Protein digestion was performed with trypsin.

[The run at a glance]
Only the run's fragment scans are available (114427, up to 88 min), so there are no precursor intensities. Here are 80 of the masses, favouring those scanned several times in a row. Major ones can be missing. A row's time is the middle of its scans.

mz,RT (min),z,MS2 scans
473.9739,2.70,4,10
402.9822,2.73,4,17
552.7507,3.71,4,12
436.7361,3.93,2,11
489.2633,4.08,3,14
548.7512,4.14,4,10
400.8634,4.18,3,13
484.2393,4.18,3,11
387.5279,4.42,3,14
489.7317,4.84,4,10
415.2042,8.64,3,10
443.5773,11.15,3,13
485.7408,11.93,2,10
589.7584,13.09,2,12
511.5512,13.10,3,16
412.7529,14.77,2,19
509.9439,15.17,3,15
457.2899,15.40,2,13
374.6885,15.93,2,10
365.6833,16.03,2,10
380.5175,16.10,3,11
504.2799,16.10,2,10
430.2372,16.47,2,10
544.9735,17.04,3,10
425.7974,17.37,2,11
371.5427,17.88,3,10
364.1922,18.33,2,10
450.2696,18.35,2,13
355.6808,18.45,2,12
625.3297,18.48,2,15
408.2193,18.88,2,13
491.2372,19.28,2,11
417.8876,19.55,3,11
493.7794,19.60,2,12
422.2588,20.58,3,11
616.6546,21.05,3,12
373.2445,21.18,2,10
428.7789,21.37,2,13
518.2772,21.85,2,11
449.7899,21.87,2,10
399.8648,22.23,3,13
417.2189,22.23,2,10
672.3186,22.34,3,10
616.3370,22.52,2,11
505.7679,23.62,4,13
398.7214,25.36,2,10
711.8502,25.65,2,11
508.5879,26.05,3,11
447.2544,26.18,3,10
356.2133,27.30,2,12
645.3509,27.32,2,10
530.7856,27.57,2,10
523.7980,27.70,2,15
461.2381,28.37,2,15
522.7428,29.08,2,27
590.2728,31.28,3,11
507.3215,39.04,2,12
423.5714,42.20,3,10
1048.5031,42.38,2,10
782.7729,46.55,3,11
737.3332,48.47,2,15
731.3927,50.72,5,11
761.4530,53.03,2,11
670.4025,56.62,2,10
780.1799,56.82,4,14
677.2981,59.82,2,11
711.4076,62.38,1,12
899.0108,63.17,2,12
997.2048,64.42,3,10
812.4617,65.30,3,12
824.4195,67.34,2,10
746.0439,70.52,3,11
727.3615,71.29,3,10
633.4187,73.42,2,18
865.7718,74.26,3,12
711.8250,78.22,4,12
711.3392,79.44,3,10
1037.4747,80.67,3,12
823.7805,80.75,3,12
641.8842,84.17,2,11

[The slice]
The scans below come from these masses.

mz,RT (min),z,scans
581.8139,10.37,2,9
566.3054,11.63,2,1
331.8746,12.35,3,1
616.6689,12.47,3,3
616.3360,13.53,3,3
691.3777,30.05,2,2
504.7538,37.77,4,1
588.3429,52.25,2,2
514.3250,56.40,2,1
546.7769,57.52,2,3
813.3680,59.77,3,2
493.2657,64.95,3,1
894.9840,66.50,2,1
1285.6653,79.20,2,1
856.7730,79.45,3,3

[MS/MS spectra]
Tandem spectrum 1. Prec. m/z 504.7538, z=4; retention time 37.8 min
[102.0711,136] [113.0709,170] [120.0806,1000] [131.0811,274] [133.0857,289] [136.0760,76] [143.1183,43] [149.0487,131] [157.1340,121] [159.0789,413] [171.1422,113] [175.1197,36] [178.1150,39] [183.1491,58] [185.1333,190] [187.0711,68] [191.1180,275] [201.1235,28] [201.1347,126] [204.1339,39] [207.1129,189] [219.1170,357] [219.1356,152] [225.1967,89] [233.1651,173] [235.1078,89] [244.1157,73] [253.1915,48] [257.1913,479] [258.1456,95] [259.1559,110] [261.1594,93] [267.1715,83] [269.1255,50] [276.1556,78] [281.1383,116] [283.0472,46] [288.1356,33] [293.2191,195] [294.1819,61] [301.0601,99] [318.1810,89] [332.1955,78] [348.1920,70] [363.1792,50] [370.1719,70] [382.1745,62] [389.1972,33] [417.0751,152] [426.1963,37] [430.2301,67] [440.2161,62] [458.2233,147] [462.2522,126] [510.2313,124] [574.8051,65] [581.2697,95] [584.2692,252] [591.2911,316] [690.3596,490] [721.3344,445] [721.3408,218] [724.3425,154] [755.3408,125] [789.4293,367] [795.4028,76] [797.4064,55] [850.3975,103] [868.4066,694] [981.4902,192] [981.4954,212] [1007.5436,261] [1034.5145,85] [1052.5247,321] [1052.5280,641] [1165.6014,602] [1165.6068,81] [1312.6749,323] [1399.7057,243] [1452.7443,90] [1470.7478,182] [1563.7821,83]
Sequences that fit:
#1 GTTGTQASFLALFHGNHEK (prob. 0.99)
Annotation: Imm-F at 120.0806; y7 at 868.4066; y9 at 1052.5280; b2 at 159.0789; y11 at 1312.6749; a2 at 131.0811; y5 at 584.2692; y12 at 1399.7057; y6 at 721.3408; y8 at 981.4902; y3 2+ at 207.1129; y13 at 1470.7478; y4-NH3 at 510.2313; y7-H2O at 850.3975; y2-H2O at 258.1456; y13-H2O at 1452.7443; y9-H2O at 1034.5145; y10 at 1165.6068; y2 at 276.1556; internal-FLA at 332.1955; internal-SFL at 348.1920; y10-NH3 2+ at 574.8051; y7-NH3 2+ at 426.1963

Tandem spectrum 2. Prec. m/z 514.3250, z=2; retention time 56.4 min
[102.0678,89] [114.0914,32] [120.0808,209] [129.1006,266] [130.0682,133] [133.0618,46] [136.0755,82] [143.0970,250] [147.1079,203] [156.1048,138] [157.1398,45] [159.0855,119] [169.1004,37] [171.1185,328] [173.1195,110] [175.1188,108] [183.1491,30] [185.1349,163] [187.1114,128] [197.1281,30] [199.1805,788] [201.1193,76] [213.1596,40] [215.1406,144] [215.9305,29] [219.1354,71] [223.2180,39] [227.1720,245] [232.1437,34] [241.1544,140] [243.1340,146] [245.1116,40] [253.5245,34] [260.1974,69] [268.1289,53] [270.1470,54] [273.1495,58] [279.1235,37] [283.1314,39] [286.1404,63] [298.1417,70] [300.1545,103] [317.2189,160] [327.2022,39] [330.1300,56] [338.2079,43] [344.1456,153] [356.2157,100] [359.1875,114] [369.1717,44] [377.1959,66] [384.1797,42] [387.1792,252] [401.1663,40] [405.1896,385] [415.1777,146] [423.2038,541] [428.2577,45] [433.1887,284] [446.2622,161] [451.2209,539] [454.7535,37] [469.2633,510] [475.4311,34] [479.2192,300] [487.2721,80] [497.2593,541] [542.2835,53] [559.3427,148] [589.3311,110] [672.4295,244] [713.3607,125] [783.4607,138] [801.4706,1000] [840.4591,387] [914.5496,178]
Sequences that fit:
#1 LIELLEGLK (prob. 0.99)
Annotation: y7 at 801.4706; a2 at 199.1805; y1-H2O at 129.1006; b2 at 227.1720; y6 at 672.4295; y8 at 914.5496; y4 at 446.2622; y3 at 317.2189; y5 at 559.3427; y7-H2O at 783.4607; internal-LEG at 300.1545; b3 at 356.2157; y2 at 260.1974; y4-H2O at 428.2577; b3-H2O at 338.2079

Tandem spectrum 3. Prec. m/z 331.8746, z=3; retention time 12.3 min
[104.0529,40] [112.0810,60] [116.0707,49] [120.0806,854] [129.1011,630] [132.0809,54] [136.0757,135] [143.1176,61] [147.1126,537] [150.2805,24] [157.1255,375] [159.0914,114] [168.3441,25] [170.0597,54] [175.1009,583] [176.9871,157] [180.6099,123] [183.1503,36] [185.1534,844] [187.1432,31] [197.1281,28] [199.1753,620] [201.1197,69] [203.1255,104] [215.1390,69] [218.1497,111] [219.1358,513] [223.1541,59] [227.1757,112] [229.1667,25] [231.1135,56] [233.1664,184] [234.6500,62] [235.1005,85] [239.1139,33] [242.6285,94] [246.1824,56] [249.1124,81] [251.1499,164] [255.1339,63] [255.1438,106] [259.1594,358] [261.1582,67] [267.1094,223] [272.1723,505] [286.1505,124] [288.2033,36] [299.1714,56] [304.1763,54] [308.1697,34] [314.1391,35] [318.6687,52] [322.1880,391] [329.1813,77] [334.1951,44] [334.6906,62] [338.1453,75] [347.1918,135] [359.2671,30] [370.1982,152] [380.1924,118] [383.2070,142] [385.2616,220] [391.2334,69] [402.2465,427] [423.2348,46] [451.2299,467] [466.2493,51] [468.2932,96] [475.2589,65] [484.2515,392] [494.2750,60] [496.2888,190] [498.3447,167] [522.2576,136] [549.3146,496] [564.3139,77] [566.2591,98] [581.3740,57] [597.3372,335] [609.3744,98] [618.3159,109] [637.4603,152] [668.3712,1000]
Sequences that fit:
#1 VLIALHEAK (prob. 0.99)
Annotation: y6 at 668.3712; y1-H2O at 129.1011; y1 at 147.1126; y4 at 484.2515; y5 at 597.3372; y3 at 347.1918; y2 at 218.1497; y4 2+ at 242.6285; y3-H2O at 329.1813; y7 2+ at 391.2334; y7 3+ at 261.1582; y6 2+ at 334.6906; y5 2+ at 299.1714

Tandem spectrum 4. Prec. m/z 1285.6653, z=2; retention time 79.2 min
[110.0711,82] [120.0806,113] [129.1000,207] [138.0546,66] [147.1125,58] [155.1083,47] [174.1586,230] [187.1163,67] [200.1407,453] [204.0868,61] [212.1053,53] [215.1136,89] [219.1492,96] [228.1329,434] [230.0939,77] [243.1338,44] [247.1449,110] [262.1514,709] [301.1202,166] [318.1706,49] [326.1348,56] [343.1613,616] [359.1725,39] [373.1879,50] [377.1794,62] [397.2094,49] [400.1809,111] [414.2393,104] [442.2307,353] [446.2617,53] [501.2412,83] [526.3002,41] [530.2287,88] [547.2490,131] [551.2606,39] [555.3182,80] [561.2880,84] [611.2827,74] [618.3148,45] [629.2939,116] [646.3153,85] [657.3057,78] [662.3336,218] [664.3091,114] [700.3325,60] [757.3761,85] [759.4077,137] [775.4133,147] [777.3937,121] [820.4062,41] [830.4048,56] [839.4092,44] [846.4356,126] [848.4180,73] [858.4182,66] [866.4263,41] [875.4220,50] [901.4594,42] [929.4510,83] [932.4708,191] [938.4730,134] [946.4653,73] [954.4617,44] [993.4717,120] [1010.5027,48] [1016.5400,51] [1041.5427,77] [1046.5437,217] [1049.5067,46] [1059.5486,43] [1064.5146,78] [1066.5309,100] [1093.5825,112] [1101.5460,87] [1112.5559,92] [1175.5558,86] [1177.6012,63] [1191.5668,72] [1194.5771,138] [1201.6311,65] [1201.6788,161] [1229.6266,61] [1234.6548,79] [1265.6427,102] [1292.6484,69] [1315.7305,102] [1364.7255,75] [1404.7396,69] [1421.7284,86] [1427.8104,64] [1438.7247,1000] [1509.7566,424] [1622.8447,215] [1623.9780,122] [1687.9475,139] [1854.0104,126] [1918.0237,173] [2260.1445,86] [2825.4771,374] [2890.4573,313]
Sequences that fit:
#1 FVANDVQTALAPFQQYITDAEVK via the M+2 peak (prob. 0.90)
Annotation: y12 at 1438.7247; internal-DVQ at 343.1613; y13 at 1509.7566; y6 at 662.3336; y14 at 1622.8447; y7 at 775.4133; y10 at 1194.5771; y8 at 938.4730; b5 at 547.2490; internal-PFQQYI at 777.3937; b6-NH3 at 629.2939; internal-PFQQY at 664.3091; Imm-F at 120.0806; internal-VAND at 400.1809; b2 at 247.1449; y9 at 1066.5309; a2 at 219.1492; b11-H2O at 1112.5559; b5-NH3 at 530.2287; b6 at 646.3153; y5 at 561.2880; b9-NH3 at 929.4510; internal-PFQQ at 501.2412; b10-H2O at 1041.5427; b9 at 946.4653; y1 at 147.1125; y4 at 446.2617; internal-PFQ at 373.1879; b8 at 875.4220; y9-NH3 at 1049.5067; b10 at 1059.5486

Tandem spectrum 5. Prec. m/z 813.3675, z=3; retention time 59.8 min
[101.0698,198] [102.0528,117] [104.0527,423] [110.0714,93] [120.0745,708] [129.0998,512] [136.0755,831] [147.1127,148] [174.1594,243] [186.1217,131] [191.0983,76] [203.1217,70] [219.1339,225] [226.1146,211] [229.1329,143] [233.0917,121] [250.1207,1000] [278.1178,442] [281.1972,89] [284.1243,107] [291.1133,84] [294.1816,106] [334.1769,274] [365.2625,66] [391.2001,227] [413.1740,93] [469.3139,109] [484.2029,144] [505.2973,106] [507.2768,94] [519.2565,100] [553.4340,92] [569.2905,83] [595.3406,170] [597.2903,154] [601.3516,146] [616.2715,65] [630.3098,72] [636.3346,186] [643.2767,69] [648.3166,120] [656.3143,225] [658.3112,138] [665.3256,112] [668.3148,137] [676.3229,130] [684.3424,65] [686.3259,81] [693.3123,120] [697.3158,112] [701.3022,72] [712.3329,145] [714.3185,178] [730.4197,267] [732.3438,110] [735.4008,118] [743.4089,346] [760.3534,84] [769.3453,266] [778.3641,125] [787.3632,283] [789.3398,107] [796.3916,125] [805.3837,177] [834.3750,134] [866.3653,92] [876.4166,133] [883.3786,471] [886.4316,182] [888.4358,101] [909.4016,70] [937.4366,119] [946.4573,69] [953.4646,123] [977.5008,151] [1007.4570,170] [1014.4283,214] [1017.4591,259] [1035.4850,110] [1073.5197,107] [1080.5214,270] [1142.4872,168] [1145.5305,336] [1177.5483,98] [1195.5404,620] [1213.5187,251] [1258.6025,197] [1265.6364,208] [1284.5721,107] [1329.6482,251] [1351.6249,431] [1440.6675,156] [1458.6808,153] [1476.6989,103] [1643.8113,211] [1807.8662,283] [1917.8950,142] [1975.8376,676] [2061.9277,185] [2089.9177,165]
Sequences that fit:
#1 APEGELGDNMQAAFDEGKDLMVT (prob. 0.99)
Annotation: b19 at 1975.8376; b9 at 883.3786; Imm-M at 104.0527; b8 at 769.3453; b12 at 1213.5187; y2 at 219.1339; b10 at 1014.4283; Imm-Q at 101.0698; y9 at 1007.4570; b11 at 1142.4872; b6 at 597.2903; b5 at 484.2029; y14 2+ at 778.3641; b13 at 1284.5721; b9-NH3 at 866.3653; a6 at 569.2905

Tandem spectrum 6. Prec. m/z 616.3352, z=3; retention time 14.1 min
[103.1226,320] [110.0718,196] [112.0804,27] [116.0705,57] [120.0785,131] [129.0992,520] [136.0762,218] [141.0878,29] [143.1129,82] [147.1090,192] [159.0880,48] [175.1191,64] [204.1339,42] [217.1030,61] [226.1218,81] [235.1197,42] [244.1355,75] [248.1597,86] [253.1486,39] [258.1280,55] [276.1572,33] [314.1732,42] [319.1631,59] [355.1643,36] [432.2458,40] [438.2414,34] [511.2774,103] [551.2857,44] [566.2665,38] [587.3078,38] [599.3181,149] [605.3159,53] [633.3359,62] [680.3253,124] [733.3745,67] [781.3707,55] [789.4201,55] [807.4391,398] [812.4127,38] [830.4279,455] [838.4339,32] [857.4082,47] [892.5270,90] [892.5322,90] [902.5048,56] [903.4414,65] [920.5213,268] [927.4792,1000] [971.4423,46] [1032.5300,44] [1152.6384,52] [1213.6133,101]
Sequences that fit:
#1 KLEHELGIPPQEVETK (prob. 0.90)
Annotation: y8 at 927.4792; y7 at 830.4279; b7 at 807.4391; b8 at 920.5213; Imm-H at 110.0718; internal-PPQEVE at 680.3253; a8 at 892.5270; y2 at 248.1597; y6 at 733.3745; y2-NH3 2+ at 116.0705; b8-H2O at 902.5048; b7-H2O at 789.4201; y5 at 605.3159; internal-PPQEV at 551.2857; y7-H2O at 812.4127; y5-H2O at 587.3078; internal-PQE at 355.1643

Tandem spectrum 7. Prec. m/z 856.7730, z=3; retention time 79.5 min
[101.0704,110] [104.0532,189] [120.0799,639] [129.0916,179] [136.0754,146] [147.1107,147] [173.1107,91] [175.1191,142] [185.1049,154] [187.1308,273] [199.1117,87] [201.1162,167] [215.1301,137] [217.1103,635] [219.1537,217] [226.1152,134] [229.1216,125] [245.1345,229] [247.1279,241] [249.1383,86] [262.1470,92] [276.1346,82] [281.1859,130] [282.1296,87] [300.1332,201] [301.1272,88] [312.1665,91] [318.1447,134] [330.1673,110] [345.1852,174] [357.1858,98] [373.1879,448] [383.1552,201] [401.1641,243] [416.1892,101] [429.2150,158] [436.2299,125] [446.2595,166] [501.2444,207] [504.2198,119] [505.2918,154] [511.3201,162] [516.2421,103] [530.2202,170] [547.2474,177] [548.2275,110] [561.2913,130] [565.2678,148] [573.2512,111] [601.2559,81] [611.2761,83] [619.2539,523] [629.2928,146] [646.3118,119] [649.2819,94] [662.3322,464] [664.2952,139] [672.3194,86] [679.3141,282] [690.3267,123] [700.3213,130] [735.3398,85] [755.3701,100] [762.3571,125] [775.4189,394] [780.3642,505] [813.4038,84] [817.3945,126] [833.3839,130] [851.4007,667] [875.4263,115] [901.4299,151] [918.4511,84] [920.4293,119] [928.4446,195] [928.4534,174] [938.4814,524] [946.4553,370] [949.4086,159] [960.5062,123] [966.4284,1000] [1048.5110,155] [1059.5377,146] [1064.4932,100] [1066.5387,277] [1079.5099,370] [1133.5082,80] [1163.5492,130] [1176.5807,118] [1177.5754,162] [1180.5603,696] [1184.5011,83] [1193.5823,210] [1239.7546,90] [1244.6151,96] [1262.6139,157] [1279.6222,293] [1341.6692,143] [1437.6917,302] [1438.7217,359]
Sequences that fit:
#1 FVANDVQTALAPFQQYITDAEVK (prob. 0.99)
Annotation: Imm-F at 120.0799; y8 at 938.4814; y6 at 662.3322; internal-PFQ at 373.1879; y7 at 775.4189; b9 at 946.4553; y12 at 1438.7217; y9 at 1066.5387; internal-PFQQ at 501.2444; b5 at 547.2474; b9-H2O at 928.4534; b5-NH3 at 530.2202; y4 at 446.2595; y10-NH3 at 1177.5754; y9-H2O at 1048.5110; y1 at 147.1107; Imm-Y at 136.0754; b6-NH3 at 629.2928; b10 at 1059.5377; y11 at 1341.6692; y5 at 561.2913; b6 at 646.3118; y10-H2O at 1176.5807; b8 at 875.4263; Imm-Q at 101.0704; internal-ITD at 330.1673; y13 2+ at 755.3701

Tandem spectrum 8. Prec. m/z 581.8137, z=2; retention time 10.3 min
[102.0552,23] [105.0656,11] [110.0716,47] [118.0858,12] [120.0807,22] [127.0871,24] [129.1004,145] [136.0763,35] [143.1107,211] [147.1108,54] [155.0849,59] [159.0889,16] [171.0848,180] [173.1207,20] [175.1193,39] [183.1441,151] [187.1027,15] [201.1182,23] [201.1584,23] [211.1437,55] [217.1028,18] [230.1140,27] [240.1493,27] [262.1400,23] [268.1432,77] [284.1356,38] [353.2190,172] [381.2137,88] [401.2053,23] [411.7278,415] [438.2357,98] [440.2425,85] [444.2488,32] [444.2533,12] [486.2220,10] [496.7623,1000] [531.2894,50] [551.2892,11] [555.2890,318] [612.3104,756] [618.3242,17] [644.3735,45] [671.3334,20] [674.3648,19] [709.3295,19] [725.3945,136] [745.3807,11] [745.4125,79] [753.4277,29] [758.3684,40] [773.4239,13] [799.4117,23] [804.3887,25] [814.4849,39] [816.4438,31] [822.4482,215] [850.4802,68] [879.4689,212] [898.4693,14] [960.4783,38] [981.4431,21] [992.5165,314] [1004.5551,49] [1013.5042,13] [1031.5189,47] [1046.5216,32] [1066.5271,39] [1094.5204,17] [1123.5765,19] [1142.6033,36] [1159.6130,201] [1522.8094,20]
Sequences that fit:
#1 KAGVADWAVDK via the M+3 peak (prob. 0.85)
Annotation: precursor at 1159.6130; y1 at 147.1108; y10 at 1031.5189; y9 at 960.4783; y7 at 804.3887; y2 at 262.1400; b8 at 799.4117; y5 at 618.3242; b9 at 898.4693; b10 at 1013.5042

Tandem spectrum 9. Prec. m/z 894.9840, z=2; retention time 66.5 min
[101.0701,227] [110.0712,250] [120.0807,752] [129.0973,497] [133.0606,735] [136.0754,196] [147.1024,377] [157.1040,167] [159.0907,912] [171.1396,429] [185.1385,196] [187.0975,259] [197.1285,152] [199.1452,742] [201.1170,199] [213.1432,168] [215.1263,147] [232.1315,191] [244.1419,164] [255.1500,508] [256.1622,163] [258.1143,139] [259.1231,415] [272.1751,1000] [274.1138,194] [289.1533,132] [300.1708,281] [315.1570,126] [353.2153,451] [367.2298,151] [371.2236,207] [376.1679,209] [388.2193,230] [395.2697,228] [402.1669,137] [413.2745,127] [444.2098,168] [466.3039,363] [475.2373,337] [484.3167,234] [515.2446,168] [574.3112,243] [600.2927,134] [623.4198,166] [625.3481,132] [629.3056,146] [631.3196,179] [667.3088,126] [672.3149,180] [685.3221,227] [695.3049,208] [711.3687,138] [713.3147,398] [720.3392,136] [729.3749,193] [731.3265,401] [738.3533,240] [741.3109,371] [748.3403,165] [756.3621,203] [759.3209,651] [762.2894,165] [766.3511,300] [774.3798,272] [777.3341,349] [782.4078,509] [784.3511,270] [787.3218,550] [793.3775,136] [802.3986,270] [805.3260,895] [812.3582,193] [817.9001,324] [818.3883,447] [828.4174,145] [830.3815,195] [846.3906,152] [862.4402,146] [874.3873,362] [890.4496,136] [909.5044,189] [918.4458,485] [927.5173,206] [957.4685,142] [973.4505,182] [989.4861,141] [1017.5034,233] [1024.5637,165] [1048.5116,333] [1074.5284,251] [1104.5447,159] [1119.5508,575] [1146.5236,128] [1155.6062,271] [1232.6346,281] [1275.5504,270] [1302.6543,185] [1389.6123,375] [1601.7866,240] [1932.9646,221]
Sequences that fit:
#1 VVITAPSSTAPMFVVGVN (prob. 0.99)
Annotation: Imm-F at 120.0807; b2 at 199.1452; y1 at 133.0606; b5-H2O at 466.3039; b12 at 1155.6062; b5 at 484.3167; y10-NH3 at 1017.5034; y4 at 388.2193; b4-H2O at 395.2697; b10 at 927.5173; y2 at 232.1315; b10-H2O at 909.5044; b13 at 1302.6543; b11 at 1024.5637; y11-NH3 at 1104.5447; y8 at 862.4402; y3 at 289.1533; b4 at 413.2745

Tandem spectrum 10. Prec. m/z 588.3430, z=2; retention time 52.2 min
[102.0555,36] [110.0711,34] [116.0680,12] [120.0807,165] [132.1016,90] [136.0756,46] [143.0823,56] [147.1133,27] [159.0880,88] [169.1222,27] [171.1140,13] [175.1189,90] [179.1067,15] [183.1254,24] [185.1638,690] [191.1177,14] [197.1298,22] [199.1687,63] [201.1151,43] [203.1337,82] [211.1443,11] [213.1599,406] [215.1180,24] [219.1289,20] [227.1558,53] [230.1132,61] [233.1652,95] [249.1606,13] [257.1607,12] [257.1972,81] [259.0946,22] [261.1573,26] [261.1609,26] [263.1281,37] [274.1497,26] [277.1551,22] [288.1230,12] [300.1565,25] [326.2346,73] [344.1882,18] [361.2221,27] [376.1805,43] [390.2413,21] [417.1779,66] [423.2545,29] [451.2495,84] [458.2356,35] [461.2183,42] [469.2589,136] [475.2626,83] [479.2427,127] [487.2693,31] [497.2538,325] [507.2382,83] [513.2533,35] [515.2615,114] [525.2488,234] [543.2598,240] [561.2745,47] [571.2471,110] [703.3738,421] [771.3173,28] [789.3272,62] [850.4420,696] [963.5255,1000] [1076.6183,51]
Sequences that fit:
#1 VILFDINSVR (prob. 0.70)
#2 VILFDLNSVR (prob. 0.30)
I/L variants: identical fragment masses.
Annotation under the best match: y8 at 963.5255; y7 at 850.4420; a2 at 185.1638; y6 at 703.3738; b2 at 213.1599; Imm-F at 120.0807; internal-LF-CO at 233.1652; y1 at 175.1189; y4 at 475.2626; y9 at 1076.6183; y4-NH3 at 458.2356; y3 at 361.2221; internal-LF at 261.1609; y2-NH3 at 257.1607

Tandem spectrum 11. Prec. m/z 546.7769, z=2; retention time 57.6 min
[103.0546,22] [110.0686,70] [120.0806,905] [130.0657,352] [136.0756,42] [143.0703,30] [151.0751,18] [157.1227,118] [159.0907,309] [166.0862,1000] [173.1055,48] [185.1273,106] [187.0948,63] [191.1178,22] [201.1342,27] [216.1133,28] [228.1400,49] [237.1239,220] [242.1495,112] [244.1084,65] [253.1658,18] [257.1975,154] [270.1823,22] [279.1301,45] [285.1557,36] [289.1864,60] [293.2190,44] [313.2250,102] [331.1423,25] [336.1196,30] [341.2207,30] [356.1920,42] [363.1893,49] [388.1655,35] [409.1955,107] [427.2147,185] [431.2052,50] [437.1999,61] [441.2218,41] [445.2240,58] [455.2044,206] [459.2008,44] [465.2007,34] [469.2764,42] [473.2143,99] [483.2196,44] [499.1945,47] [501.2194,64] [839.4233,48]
Sequences that fit:
#1 LAGVQGSGWAF (prob. 0.99)
Annotation: y1 at 166.0862; Imm-F at 120.0806; Imm-W at 159.0907; y2 at 237.1239; b3 at 242.1495; b2 at 185.1273; a4 at 313.2250; internal-GW at 244.1084; internal-AGVQ at 356.1920; b5 at 469.2764; internal-GVQ at 285.1557; b4 at 341.2207; internal-GW-CO at 216.1133; internal-SGW at 331.1423

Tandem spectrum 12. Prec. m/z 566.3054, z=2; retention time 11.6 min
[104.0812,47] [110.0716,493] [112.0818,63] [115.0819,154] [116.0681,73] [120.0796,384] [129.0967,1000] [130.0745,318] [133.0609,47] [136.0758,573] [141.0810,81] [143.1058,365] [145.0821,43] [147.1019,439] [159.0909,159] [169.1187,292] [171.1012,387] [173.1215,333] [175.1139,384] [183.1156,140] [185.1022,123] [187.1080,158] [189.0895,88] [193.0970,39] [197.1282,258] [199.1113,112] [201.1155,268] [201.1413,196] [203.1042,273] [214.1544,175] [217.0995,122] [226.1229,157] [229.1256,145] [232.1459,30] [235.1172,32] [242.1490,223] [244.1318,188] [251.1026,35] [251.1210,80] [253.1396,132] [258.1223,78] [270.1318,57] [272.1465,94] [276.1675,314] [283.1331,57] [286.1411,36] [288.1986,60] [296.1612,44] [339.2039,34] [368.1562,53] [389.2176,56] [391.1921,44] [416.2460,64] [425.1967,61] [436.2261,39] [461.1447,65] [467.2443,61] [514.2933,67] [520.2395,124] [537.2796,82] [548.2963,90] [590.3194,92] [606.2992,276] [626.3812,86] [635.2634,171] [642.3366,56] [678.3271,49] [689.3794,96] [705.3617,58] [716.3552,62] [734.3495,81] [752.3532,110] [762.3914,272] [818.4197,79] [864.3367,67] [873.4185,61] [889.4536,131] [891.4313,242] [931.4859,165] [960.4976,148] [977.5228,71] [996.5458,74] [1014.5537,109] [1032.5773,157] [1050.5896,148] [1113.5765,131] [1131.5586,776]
Sequences that fit:
#1 VAAAEVTNLDK via the M+1 peak (prob. 0.70)
Annotation: b3 at 242.1490; y2-H2O at 244.1318; a3 at 214.1544; y9 at 960.4976; y8 at 889.4536; y6 at 689.3794; y5 at 590.3194; y7 at 818.4197; b7 at 642.3366; y8-H2O 2+ at 436.2261

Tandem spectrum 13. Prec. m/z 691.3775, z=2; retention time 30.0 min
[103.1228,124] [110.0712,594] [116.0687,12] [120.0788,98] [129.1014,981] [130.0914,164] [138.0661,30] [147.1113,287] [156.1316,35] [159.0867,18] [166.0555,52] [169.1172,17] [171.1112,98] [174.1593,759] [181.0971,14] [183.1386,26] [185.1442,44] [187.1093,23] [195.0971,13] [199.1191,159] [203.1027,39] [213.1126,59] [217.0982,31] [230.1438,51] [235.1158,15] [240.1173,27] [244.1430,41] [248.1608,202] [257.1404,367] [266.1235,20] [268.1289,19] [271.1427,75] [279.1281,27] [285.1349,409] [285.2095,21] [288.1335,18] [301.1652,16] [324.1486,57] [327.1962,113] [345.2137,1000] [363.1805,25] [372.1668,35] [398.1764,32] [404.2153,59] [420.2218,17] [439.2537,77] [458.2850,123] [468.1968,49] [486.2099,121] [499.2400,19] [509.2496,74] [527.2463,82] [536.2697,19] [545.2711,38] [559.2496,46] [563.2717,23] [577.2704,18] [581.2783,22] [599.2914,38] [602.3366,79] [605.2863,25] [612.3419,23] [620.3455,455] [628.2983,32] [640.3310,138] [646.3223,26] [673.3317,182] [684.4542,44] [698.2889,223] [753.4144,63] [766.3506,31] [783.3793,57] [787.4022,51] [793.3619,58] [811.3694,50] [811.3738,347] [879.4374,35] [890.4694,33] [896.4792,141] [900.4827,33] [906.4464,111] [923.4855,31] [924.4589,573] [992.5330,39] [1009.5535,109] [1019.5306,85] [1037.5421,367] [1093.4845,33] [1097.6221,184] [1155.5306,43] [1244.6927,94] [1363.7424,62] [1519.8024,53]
Sequences that fit:
#1 HFSNPDLLIPTK (prob. 0.99)
Annotation: y3 at 345.2137; y1-H2O at 129.1014; Imm-H at 110.0712; b8 at 924.4589; b2 at 285.1349; a2 at 257.1404; b9 at 1037.5421; b7 at 811.3738; y1 at 147.1113; b6 at 698.2889; y2 at 248.1608; y10 at 1097.6221; b4 at 486.2099; b8-H2O at 906.4464; a9 at 1009.5535; Imm-F at 120.0788; y11 at 1244.6927; b9-H2O at 1019.5306; internal-PDLL at 439.2537; b7-H2O at 793.3619; a7 at 783.3793; b4-H2O at 468.1968; b3 at 372.1668

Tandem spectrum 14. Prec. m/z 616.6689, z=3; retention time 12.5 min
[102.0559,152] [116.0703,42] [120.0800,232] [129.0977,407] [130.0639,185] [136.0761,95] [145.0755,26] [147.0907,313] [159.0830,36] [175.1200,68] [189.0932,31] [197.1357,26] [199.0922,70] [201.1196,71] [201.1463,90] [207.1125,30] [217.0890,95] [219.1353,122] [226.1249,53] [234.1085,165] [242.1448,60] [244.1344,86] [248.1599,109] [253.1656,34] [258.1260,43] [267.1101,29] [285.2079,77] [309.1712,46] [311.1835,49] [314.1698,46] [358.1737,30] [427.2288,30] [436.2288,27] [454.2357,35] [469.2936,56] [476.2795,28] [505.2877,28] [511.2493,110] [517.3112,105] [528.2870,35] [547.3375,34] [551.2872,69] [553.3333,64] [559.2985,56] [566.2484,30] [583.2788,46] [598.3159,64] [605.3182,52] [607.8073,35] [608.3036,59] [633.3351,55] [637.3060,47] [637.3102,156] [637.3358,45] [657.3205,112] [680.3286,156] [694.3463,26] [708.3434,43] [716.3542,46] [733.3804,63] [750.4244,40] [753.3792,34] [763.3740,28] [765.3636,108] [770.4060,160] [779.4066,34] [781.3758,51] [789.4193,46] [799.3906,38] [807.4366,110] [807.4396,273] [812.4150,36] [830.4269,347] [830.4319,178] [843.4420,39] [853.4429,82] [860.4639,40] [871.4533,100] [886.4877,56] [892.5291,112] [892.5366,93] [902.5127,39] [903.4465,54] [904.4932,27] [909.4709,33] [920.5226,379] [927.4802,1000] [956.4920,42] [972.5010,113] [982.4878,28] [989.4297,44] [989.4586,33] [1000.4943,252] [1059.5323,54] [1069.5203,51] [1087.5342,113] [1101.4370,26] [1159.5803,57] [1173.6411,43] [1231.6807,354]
Sequences that fit:
#1 KLEHELGIPPQEVETK via the M+1 peak (prob. 0.99)
Annotation: y8 at 927.4802; b8 at 920.5226; y7 at 830.4269; internal-PPQEVE at 680.3286; Imm-E at 102.0559; a8 at 892.5291; b7 at 807.4366; y2 at 248.1599; internal-PPQEV at 551.2872; y6 at 733.3804; y5 at 605.3182; y6-NH3 at 716.3542; internal-PQEVE at 583.2788; b7-H2O at 789.4193; b5 at 637.3358; y2-NH3 2+ at 116.0703; b6 at 750.4244; b8-H2O at 902.5127; y7-H2O at 812.4150; y8-H2O at 909.4709; y4 at 476.2795

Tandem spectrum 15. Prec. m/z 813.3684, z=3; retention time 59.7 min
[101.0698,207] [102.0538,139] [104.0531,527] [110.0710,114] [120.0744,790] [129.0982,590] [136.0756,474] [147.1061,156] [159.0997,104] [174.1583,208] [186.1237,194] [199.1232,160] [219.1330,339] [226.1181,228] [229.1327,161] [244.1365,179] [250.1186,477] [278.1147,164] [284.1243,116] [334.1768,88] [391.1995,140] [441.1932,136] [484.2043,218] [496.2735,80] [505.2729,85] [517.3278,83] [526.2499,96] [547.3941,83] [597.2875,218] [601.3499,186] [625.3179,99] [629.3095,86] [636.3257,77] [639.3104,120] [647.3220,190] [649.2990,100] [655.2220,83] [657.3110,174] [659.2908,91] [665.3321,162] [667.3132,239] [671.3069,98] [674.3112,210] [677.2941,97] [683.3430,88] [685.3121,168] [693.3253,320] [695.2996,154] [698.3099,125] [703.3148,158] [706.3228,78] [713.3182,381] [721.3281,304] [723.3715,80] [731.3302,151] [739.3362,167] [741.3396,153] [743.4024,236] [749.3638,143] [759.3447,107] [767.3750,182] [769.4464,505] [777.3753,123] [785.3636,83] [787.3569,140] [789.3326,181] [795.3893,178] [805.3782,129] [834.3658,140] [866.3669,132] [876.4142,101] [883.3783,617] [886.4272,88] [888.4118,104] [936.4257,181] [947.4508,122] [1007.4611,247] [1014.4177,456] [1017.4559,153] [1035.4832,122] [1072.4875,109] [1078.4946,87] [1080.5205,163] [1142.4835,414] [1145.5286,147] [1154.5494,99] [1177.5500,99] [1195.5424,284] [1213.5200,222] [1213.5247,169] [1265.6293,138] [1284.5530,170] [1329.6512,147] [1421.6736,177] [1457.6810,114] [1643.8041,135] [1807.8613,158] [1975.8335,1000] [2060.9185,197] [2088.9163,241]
Same precursor as scan 5 and at about the same time. The peaks in common include that scan's b9, b10, b11, b12, b13, b19, y2 and y9.
Sequences that fit:
#1 APEGELGDNMQAAFDEGKDLMVT (prob. 0.99)
Annotation: b19 at 1975.8335; b9 at 883.3783; Imm-M at 104.0531; b10 at 1014.4177; b11 at 1142.4835; y2 at 219.1330; y9 at 1007.4611; b20 at 2088.9163; b12 at 1213.5200; b6 at 597.2875; b5 at 484.2043; Imm-Q at 101.0698; a20 at 2060.9185; b13 at 1284.5530; y1-H2O at 102.0538; internal-PEG at 284.1243; y10 at 1154.5494; internal-PEGEL at 526.2499

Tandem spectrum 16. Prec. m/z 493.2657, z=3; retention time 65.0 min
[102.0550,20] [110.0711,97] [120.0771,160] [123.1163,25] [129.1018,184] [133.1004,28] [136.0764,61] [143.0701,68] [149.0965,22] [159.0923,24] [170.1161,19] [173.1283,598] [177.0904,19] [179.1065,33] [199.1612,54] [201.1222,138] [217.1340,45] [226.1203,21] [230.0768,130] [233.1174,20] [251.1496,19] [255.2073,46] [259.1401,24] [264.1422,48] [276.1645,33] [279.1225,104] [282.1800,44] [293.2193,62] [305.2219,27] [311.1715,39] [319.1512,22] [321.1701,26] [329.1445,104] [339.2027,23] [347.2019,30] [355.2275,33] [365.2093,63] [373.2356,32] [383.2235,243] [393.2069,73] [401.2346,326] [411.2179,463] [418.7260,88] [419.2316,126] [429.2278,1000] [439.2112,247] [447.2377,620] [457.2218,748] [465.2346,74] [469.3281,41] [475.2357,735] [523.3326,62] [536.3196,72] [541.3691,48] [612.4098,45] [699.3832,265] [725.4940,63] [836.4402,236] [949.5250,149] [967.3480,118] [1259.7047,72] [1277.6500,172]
Sequences that fit:
#1 SINDVLHYFITR (prob. 0.99)
Annotation: a2 at 173.1283; y5 at 699.3832; y6 at 836.4402; y10 at 1277.6500; y7 at 949.5250; b2 at 201.1222; internal-NDV at 329.1445; Imm-H at 110.0711; y6 2+ at 418.7260; y4 at 536.3196; Imm-Y at 136.0764; y2 at 276.1645; y2-NH3 at 259.1401

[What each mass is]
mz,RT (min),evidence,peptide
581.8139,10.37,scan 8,KAGVADWAVDK via the M+3 peak
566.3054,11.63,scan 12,VAAAEVTNLDK via the M+1 peak (uncertain)
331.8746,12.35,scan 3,VLIALHEAK
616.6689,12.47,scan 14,KLEHELGIPPQEVETK via the M+1 peak
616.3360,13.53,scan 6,KLEHELGIPPQEVETK
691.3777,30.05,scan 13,HFSNPDLLIPTK
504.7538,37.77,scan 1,GTTGTQASFLALFHGNHEK
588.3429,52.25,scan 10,VILFDINSVR (I or L uncertain)
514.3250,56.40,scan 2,LIELLEGLK
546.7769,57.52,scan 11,LAGVQGSGWAF
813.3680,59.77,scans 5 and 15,APEGELGDNMQAAFDEGKDLMVT
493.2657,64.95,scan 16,SINDVLHYFITR
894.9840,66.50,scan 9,VVITAPSSTAPMFVVGVN
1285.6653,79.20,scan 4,FVANDVQTALAPFQQYITDAEVK via the M+2 peak
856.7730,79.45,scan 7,FVANDVQTALAPFQQYITDAEVK